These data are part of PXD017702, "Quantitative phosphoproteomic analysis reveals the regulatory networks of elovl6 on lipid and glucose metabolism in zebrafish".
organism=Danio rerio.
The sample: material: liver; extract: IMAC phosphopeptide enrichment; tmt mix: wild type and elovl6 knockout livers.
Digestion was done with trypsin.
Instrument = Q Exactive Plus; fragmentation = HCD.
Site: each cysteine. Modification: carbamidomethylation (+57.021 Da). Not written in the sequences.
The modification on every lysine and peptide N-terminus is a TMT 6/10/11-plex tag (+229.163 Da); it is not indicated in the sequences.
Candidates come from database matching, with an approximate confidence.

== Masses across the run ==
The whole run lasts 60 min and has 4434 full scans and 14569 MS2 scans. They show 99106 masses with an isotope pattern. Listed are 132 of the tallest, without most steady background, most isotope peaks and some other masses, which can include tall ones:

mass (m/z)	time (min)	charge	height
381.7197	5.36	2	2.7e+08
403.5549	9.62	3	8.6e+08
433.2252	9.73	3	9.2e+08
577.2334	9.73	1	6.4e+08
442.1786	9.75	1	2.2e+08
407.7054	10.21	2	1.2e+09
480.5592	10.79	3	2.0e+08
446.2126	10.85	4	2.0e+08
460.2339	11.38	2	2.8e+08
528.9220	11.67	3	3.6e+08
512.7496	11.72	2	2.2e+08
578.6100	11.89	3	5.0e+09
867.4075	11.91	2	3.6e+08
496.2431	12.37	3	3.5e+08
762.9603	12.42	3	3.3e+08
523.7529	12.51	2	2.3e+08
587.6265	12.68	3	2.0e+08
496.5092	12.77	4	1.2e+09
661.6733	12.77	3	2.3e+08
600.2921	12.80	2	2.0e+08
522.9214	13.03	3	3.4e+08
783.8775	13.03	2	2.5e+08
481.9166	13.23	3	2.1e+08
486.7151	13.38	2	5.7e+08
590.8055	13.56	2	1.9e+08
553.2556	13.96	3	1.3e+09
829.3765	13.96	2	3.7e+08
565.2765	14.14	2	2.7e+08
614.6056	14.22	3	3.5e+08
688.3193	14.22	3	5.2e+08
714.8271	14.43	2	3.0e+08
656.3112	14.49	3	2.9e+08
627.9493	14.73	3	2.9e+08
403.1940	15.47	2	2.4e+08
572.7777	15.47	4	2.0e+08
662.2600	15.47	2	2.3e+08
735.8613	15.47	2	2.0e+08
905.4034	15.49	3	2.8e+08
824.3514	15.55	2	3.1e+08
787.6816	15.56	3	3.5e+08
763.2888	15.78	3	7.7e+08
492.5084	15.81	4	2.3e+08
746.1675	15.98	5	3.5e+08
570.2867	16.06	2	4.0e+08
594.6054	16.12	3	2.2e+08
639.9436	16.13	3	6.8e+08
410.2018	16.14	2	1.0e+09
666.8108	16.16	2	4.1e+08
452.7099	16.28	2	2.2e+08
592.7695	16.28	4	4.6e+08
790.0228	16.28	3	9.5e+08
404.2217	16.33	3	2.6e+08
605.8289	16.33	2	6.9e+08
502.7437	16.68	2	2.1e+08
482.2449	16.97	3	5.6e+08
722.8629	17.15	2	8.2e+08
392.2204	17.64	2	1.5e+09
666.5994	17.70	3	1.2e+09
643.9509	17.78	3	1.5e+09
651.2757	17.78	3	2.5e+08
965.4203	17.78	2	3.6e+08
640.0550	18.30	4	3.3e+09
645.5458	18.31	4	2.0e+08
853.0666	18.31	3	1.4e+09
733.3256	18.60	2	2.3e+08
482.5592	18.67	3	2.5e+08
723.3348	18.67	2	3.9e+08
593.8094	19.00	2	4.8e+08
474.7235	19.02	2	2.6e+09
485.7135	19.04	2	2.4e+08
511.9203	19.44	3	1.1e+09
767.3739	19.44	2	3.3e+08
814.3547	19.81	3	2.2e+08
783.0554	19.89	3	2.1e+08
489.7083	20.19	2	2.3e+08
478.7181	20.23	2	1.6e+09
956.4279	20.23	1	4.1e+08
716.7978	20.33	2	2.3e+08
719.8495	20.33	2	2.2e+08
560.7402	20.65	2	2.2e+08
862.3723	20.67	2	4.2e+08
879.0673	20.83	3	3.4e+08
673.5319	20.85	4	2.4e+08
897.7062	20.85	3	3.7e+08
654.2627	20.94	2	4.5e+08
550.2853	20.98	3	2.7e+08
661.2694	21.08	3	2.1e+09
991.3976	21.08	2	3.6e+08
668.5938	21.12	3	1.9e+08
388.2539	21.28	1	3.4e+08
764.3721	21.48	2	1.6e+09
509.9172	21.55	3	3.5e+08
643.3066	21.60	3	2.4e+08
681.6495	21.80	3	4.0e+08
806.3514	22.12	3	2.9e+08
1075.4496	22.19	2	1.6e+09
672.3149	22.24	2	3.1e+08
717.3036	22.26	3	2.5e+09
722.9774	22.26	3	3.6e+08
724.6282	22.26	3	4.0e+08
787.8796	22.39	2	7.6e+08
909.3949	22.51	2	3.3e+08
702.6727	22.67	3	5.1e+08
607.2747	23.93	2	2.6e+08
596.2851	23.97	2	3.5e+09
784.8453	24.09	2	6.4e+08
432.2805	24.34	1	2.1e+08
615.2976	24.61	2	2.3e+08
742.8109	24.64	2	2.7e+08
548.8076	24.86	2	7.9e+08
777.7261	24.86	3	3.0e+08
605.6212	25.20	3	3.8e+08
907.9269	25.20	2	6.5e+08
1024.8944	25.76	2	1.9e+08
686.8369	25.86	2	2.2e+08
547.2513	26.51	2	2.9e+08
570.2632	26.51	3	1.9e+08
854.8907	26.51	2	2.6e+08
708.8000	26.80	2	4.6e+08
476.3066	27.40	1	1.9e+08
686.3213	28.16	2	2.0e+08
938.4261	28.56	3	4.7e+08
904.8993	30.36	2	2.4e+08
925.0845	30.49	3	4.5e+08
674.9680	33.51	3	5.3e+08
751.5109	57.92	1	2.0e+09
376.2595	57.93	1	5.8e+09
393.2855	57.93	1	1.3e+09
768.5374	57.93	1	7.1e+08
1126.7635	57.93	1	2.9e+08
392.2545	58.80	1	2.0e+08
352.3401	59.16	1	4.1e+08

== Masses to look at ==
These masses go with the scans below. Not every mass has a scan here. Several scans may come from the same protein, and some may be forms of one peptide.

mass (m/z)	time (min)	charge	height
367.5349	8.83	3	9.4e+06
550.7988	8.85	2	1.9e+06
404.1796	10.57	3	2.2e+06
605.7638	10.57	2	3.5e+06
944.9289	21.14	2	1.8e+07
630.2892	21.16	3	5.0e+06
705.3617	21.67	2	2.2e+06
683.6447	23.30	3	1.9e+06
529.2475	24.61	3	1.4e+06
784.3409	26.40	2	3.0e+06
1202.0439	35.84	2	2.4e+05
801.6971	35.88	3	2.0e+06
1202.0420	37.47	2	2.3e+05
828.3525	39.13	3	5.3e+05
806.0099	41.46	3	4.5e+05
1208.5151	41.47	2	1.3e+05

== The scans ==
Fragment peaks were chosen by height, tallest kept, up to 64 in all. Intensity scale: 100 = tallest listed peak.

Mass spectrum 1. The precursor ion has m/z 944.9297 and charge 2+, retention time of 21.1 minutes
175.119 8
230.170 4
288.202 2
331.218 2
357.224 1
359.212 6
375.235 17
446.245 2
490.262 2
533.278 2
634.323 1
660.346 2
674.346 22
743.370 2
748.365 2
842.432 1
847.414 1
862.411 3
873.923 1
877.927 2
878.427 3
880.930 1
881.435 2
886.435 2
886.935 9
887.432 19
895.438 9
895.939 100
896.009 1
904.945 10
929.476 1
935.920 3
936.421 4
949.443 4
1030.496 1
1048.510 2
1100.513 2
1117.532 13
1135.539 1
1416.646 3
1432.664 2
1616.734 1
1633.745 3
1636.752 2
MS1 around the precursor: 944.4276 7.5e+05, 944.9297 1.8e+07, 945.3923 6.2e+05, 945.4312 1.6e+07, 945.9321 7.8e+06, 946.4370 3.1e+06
Suggested sequence: ESSTNNSVS[+79.9663]PSDSLR
Certainty: 0.95
From: Transducin-like enhancer protein 3-B (tle3b, O13168)
Peak annotations:
  175.119 y1
  230.170 intact tag
  288.202 y2
  331.218 a1
  357.224 y3-H2O
  359.212 b1
  375.235 y3
  446.245 b2
  490.262 y4
  533.278 b3
  634.323 b4
  674.346 y6
  743.370 y7-H3PO4
  748.365 b5
  842.432 y8-H3PO4
  862.411 b6
  895.939 prec-H3PO4 2+
  929.476 y9-H3PO4
  935.920 prec-H2O 2+
  936.421 prec-NH3 2+
  949.443 b7
  1030.496 b8-H2O
  1048.510 b8
  1117.532 b9-H3PO4
  1416.646 b12-H3PO4
  1432.664 y14-H3PO4

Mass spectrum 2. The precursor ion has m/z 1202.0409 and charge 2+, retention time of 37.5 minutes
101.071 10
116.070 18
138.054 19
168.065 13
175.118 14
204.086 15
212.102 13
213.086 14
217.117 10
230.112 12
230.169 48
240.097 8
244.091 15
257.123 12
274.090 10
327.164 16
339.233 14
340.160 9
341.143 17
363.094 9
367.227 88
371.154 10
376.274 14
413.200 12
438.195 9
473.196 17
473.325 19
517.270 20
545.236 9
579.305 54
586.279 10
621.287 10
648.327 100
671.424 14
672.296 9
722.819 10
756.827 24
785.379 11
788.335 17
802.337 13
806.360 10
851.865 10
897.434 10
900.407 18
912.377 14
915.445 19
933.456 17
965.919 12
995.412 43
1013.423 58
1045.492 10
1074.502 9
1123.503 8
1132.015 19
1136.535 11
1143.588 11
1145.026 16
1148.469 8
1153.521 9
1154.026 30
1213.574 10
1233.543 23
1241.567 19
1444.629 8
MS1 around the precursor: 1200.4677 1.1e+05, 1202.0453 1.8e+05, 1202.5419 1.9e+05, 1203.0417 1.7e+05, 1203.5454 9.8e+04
Suggested sequence: HPDS[+79.9663]PSTPISDCVLDQQTP
Certainty: 0.95
From: SH2B adapter protein 1 isoform X2 (sh2b1, A0AC58ITS2)
Peak annotations:
  101.071 immonium Q
  116.070 y1
  217.117 y2
  230.169 intact tag
  327.164 y3-H2O
  339.233 a1
  363.094 SDC internal
  367.227 b1
  413.200 PISD internal
  473.196 DQQT internal
  579.305 b3
  621.287 b9 2+
  648.327 b4-H3PO4
  672.296 PISDCV internal
  802.337 b12 2+
  851.865 b13 2+
  912.377 b6-H2O
  933.456 b7-H3PO4
  965.919 b15 2+
  1013.423 b7-H2O
  1143.588 b9-H3PO4
  1213.574 a9
  1241.567 b9

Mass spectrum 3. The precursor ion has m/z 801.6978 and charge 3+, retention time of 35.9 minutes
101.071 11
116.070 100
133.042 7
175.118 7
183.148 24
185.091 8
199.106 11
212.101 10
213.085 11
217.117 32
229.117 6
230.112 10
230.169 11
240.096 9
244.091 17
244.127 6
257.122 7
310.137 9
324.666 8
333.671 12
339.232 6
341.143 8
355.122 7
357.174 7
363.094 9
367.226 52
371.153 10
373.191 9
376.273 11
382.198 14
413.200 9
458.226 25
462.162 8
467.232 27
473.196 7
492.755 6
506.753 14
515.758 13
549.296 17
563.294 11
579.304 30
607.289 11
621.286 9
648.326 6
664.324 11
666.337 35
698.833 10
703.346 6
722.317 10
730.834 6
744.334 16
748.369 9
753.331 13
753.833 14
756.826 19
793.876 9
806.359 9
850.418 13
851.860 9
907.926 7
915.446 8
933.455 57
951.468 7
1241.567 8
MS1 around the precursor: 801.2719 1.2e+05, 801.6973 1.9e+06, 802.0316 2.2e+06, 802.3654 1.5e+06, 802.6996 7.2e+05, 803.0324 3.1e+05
The same neutral mass as scan 2, at another charge, but 2 min earlier. A modification may sit on another residue here, which would move the fragments between the two sites. Recurring here: that scan's b1, b3, b9, b9 2+, b13 2+, y1 and y2.
Suggested sequence: HPDSPST[+79.9663]PISDCVLDQQTP
Certainty: 0.95
From: SH2B adapter protein 1 isoform X2 (sh2b1, A0AC58ITS2)
Peak annotations:
  101.071 immonium Q
  116.070 y1
  133.042 immonium C(cam)
  185.091 SP internal
  199.106 y2-H2O
  212.101 QT-H2O internal
  213.085 PD internal
  217.117 y2
  229.117 LD internal
  230.112 QT internal
  230.169 intact tag
  244.091 DQ internal
  257.122 QQ internal
  324.666 b4-H2O 2+
  333.671 b4 2+
  339.232 a1
  357.174 LDQ internal
  363.094 SDC internal
  367.226 b1
  373.191 b5-H2O 2+
  382.198 b5 2+
  413.200 PISD internal
  462.162 SDCV internal
  467.232 b7-H3PO4 2+
  473.196 DQQT internal
  515.758 b8-H3PO4 2+
  579.304 b3
  621.286 b9 2+
  648.326 b4-H2O
  666.337 b4
  722.317 b11 2+
  850.418 b6
  851.860 b13 2+
  933.455 b7-H3PO4
  1241.567 b9

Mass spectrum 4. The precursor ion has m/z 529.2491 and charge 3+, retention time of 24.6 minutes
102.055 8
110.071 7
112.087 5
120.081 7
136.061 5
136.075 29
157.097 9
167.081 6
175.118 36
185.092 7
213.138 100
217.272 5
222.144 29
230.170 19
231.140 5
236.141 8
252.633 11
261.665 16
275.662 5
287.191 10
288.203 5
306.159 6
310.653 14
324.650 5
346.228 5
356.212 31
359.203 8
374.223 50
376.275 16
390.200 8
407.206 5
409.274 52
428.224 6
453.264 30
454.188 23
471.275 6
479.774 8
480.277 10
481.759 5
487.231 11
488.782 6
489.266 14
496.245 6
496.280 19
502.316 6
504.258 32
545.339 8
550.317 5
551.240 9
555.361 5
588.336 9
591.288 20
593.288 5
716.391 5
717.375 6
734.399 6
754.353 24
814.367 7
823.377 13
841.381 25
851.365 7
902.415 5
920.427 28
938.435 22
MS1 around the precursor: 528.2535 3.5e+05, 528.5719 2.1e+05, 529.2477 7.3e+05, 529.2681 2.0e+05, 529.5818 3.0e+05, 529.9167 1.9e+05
Suggested sequence: GS[+79.9663]PPPSYSPTMR
Certainty: 0.99
From: Protein tweety homolog (ttyh2, A0A8M3AYN1)
Peak annotations:
  112.087 immonium R-NH3
  136.075 immonium Y
  157.097 PS-CO internal
  167.081 PS-H2O internal
  175.118 y1
  185.092 PS internal
  230.170 intact tag
  252.633 y4 2+
  287.191 b1
  306.159 y2
  356.212 b2-H3PO4
  407.206 y3
  453.264 b3-H3PO4
  454.188 b2
  487.231 y4-NH3
  504.258 y4
  550.317 b4-H3PO4
  551.240 b3
  591.288 y5
  734.399 b6-H3PO4
  754.353 y6
  814.367 b6-H2O
  823.377 y7-H2O
  841.381 y7
  920.427 y8-H2O
  938.435 y8

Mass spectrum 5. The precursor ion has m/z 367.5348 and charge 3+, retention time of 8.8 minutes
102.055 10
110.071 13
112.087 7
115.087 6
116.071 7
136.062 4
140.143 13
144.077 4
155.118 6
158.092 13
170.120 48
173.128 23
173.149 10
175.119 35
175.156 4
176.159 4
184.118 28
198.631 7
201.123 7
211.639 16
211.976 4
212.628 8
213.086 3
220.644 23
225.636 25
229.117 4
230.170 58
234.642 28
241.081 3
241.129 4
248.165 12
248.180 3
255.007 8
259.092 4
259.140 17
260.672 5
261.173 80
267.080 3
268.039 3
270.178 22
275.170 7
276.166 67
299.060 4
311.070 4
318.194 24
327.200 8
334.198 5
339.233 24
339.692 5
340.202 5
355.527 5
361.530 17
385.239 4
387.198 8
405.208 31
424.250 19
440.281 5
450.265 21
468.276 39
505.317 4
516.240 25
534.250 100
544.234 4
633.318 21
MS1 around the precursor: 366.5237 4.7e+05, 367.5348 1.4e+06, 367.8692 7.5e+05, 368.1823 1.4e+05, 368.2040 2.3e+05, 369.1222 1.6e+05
Suggested sequence: HTVEETR
Certainty: 0.99
From: Polyhomeotic-like protein 3 isoform X1 (si:ch211-230g15.5, A0AC58IRV1)
Peak annotations:
  102.055 immonium E
  110.071 immonium H
  112.087 immonium R-NH3
  158.092 y1-NH3
  173.128 TV-CO internal
  175.119 y1
  184.118 b1 2+
  201.123 TV internal
  225.636 b2-H2O 2+
  229.117 VE internal
  230.170 intact tag
  234.642 b2 2+
  241.081 EE-H2O internal
  259.092 EE internal
  259.140 y2-NH3
  275.170 b3-H2O 2+
  276.166 y2
  339.233 a1
  339.692 b4-H2O 2+
  361.530 prec-H2O 3+
  387.198 y3-H2O
  405.208 y3
  440.281 a2
  450.265 b2-H2O
  468.276 b2
  516.240 y4-H2O
  534.250 y4
  633.318 y5

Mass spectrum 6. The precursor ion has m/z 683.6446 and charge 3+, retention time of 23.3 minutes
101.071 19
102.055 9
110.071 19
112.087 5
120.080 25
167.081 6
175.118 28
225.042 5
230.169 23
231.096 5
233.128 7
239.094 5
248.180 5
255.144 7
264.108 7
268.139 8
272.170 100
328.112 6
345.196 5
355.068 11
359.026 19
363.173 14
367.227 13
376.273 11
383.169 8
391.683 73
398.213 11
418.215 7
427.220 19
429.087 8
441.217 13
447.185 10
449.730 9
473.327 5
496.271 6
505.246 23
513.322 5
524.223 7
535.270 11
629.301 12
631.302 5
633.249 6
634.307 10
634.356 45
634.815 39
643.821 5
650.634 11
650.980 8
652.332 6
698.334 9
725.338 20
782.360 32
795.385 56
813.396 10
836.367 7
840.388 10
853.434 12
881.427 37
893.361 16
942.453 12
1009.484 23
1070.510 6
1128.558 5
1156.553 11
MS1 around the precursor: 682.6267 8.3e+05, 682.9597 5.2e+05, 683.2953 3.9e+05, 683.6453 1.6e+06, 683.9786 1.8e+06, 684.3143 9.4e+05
Suggested sequence: HENDGVQFPYHGS[+79.9663]PR
Certainty: 0.99
From: Nuclear factor 1 (nfixa, A0A8M9PNC9)
Peak annotations:
  101.071 immonium Q
  102.055 immonium E
  110.071 immonium H
  112.087 immonium R-NH3
  120.080 immonium F
  175.118 y1
  230.169 intact tag
  255.144 y2-NH3
  268.139 y5-H3PO4 2+
  272.170 y2
  363.173 b4 2+
  367.227 b1
  383.169 b5-NH3 2+
  391.683 b5 2+
  398.213 y4-H3PO4
  441.217 b6 2+
  447.185 y7 2+
  496.271 b2
  505.246 b7 2+
  535.270 y5-H3PO4
  633.249 y5
  650.980 prec-H3PO4 3+
  698.334 y6-H3PO4
  725.338 b4
  782.360 b5
  795.385 y7-H3PO4
  840.388 b13-H3PO4 2+
  853.434 a6
  881.427 b6
  893.361 y7
  942.453 y8-H3PO4
  1009.484 b7
  1070.510 y9-H3PO4
  1128.558 a8
  1156.553 b8

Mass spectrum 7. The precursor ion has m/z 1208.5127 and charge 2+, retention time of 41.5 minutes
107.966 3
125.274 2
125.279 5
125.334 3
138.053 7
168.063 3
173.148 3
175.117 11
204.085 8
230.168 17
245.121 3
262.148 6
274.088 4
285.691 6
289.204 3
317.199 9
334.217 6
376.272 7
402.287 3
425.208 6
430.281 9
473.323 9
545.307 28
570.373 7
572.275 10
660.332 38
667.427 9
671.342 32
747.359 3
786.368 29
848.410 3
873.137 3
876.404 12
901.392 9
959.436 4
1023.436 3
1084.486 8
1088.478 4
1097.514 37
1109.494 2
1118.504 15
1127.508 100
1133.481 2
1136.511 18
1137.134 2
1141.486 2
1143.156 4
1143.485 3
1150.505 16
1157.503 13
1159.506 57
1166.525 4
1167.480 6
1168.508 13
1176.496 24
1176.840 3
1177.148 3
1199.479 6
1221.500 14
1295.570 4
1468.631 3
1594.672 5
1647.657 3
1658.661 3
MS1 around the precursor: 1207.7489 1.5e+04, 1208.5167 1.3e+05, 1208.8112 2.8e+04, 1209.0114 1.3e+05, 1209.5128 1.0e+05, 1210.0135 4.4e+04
Suggested sequence: SIDDSEM[+15.9949]ES[+79.9663]PVDDVFYSR
Certainty: 0.99
From: Nuclear factor 1 (nfixa, A0A8M9PNC9)
Peak annotations:
  175.117 y1
  230.168 intact tag
  245.121 y2-NH3
  262.148 y2
  289.204 a1
  317.199 b1
  402.287 a2
  425.208 y3
  430.281 b2
  545.307 b3
  572.275 y4
  660.332 b4
  671.342 y5
  747.359 b5
  786.368 y6
  848.410 a6
  876.404 b6
  901.392 y7
  959.436 b7-CH4SO
  1023.436 b7
  1088.478 b8-CH4SO
  1097.514 y9
  1159.506 prec-H3PO4 2+
  1166.525 y10-H3PO4
  1176.496 prec-CH4SO 2+
  1199.479 prec-H2O 2+
  1221.500 b9-H3PO4
  1295.570 y11-H3PO4
  1647.657 b13-H3PO4

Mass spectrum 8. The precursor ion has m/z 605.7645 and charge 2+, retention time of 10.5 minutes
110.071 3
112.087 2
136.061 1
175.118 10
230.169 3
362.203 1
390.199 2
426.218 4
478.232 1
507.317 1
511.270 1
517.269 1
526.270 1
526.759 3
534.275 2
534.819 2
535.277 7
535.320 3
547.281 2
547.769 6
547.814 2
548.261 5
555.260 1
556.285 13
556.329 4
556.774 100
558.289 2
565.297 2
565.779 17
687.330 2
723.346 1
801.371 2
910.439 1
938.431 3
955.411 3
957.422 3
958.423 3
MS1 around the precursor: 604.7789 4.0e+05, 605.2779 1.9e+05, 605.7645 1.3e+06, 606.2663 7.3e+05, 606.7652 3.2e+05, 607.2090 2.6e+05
Suggested sequence: CVS[+79.9663]EGGHR
Certainty: 0.99
From: Polyhomeotic-like protein 3 isoform X1 (si:ch211-230g15.5, A0AC58IRV1)
Peak annotations:
  110.071 immonium H
  112.087 immonium R-NH3
  175.118 y1
  230.169 intact tag
  362.203 a1
  390.199 b1
  426.218 y4
  555.260 y5
  556.774 prec-H3PO4 2+
  558.289 b3-H3PO4
  687.330 b4-H3PO4
  723.346 y7-H3PO4
  801.371 b6-H3PO4
  938.431 b7-H3PO4

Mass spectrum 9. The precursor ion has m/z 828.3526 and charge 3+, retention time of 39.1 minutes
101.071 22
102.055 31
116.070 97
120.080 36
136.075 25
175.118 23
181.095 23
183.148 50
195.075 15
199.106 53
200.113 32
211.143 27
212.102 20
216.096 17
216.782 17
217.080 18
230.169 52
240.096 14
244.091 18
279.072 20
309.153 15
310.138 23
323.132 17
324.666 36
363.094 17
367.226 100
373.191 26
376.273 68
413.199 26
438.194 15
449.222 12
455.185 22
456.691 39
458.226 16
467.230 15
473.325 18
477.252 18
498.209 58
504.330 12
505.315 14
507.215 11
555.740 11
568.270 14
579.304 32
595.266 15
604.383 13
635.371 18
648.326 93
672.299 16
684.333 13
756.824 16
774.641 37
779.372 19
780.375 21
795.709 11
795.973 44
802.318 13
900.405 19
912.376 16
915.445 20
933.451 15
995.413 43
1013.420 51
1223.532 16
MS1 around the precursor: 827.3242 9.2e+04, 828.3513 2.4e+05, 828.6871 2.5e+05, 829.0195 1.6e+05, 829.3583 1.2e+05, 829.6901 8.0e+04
Relative to scan 3, this peptide measures about 79.96 Da heavier. The peaks in common include that scan's b1, b3 and y1.
Suggested sequence: HPDS[+79.9663]PS[+79.9663]TPISDCVLDQQTP
Certainty: 0.75
Not ruled out: HPDS[+79.9663]PST[+79.9663]PISDCVLDQQTP [0.05]; HPDS[+79.9663]PSTPISDCVLDQQT[+79.9663]P [0.05]
The doubt is over which residue is modified.
From: SH2B adapter protein 1 isoform X2 (sh2b1, A0AC58ITS2)
Peak annotations for the first candidate:
  101.071 immonium Q
  116.070 y1
  199.106 y2-H2O
  230.169 intact tag
  324.666 b4-H3PO4 2+
  363.094 SDC internal
  367.226 b1
  373.191 b5-H3PO4 2+
  456.691 b6-H3PO4 2+
  507.215 b7-H3PO4 2+
  555.740 b8-H3PO4 2+
  579.304 b3
  648.326 b4-H3PO4
  672.299 PISDCV internal
  684.333 y6-NH3
  912.376 b6-H3PO4
  1013.420 b7-H3PO4

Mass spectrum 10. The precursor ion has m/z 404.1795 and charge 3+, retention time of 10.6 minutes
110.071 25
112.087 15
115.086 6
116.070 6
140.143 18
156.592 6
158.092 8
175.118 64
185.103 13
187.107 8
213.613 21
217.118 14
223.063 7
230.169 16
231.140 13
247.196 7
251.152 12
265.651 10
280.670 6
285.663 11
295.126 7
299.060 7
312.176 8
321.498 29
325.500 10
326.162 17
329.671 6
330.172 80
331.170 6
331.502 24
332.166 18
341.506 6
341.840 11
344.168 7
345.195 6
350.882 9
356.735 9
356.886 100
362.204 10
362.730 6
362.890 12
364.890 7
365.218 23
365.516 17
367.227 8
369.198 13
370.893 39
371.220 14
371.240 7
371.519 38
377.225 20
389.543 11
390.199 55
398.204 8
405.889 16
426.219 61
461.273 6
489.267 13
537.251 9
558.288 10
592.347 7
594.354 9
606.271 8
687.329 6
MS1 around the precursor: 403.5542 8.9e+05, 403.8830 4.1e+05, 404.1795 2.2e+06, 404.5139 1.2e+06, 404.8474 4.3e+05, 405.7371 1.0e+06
Same neutral mass as scan 8, at another charge and at about the same time. Recurring here: that scan's b1, y1 and y4.
Suggested sequence: CVS[+79.9663]EGGHR
Certainty: 0.99
From: Polyhomeotic-like protein 3 isoform X1 (si:ch211-230g15.5, A0AC58IRV1)
Peak annotations:
  110.071 immonium H
  112.087 immonium R-NH3
  156.592 y2 2+
  158.092 y1-NH3
  175.118 y1
  185.103 y3 2+
  213.613 y4 2+
  230.169 intact tag
  312.176 y2
  362.204 a1
  369.198 y3
  371.519 prec-H3PO4 3+
  390.199 b1
  426.219 y4
  461.273 a2
  489.267 b2
  537.251 y5-H2O
  558.288 b3-H3PO4
  687.329 b4-H3PO4

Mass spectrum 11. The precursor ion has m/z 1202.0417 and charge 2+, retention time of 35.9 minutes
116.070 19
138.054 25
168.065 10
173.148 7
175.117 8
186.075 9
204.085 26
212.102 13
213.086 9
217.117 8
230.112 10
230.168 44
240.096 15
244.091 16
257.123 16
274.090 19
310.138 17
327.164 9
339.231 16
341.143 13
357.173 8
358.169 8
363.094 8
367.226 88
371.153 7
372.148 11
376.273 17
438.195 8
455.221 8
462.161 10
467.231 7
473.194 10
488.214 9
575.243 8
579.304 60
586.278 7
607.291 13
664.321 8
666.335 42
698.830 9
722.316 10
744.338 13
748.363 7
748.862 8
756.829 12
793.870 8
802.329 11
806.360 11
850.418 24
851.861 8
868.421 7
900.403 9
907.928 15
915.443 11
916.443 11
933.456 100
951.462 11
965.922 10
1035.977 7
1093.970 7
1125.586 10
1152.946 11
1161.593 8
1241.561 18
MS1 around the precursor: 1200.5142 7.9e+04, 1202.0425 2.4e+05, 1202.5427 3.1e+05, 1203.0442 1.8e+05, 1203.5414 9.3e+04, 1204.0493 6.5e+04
The same precursor as scan 2, but 2 min earlier. A modification may sit on another residue here, which would move the fragments between the two sites. Shared peaks include scan 2's b1, b3, b9, b12 2+, b13 2+, b15 2+, y1 and y2.
Suggested sequence: HPDSPST[+79.9663]PISDCVLDQQTP
Certainty: 0.55
Not ruled out: HPDSPSTPIS[+79.9663]DCVLDQQTP [0.40]
The doubt is over which residue is modified.
From: SH2B adapter protein 1 isoform X2 (sh2b1, A0AC58ITS2)
Peak annotations for the first candidate:
  116.070 y1
  212.102 QT-H2O internal
  213.086 PD internal
  217.117 y2
  230.112 QT internal
  230.168 intact tag
  244.091 DQ internal
  257.123 QQ internal
  327.164 y3-H2O
  339.231 a1
  357.173 LDQ internal
  358.169 QQT internal
  363.094 SDC internal
  367.226 b1
  372.148 DQQ internal
  455.221 y4-H2O
  462.161 SDCV internal
  473.194 DQQT internal
  488.214 DCVL internal
  579.304 b3
  666.335 b4
  722.316 b11 2+
  802.329 b12 2+
  850.418 b6
  851.861 b13 2+
  933.456 b7-H3PO4
  965.922 b15 2+
  1093.970 b17 2+
  1241.561 b9

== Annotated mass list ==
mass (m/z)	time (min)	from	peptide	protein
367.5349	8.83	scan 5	HTVEETR	si:ch211-230g15.5
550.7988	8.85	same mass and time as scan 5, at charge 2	HTVEETR	si:ch211-230g15.5
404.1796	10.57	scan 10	CVS[+79.9663]EGGHR	si:ch211-230g15.5
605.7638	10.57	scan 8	CVS[+79.9663]EGGHR	si:ch211-230g15.5
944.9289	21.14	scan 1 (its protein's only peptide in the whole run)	ESSTNNSVS[+79.9663]PSDSLR	tle3b (rests on one peptide)
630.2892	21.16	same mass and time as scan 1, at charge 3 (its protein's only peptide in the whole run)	ESSTNNSVS[+79.9663]PSDSLR	tle3b (rests on one peptide)
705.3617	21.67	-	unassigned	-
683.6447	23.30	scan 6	HENDGVQFPYHGS[+79.9663]PR	nfixa
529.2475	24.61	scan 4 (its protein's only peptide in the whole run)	GS[+79.9663]PPPSYSPTMR	ttyh2 (rests on one peptide)
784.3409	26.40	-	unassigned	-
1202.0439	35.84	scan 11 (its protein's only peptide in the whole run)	HPDSPST[+79.9663]PISDCVLDQQTP (site uncertain)	sh2b1 (rests on one peptide)
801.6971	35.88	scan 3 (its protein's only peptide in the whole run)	HPDSPST[+79.9663]PISDCVLDQQTP	sh2b1 (rests on one peptide)
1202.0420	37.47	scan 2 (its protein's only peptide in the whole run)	HPDS[+79.9663]PSTPISDCVLDQQTP	sh2b1 (rests on one peptide)
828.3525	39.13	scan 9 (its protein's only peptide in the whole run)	HPDS[+79.9663]PS[+79.9663]TPISDCVLDQQTP (site uncertain)	sh2b1 (rests on one peptide)
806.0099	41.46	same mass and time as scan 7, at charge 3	SIDDSEM[+15.9949]ES[+79.9663]PVDDVFYSR	nfixa
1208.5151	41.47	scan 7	SIDDSEM[+15.9949]ES[+79.9663]PVDDVFYSR	nfixa

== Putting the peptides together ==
- Scans 5, 8 and 10: 2 peptides of Polyhomeotic-like protein 3 isoform X1 (si:ch211-230g15.5, A0AC58IRV1). These scans cover residues 798-805 and 864-870 of its 960 residues.
- Scans 6 and 7: 2 peptides of Nuclear factor 1 (nfixa, A0A8M9PNC9). These scans cover residues 311-328 and 363-377 of its 518 residues.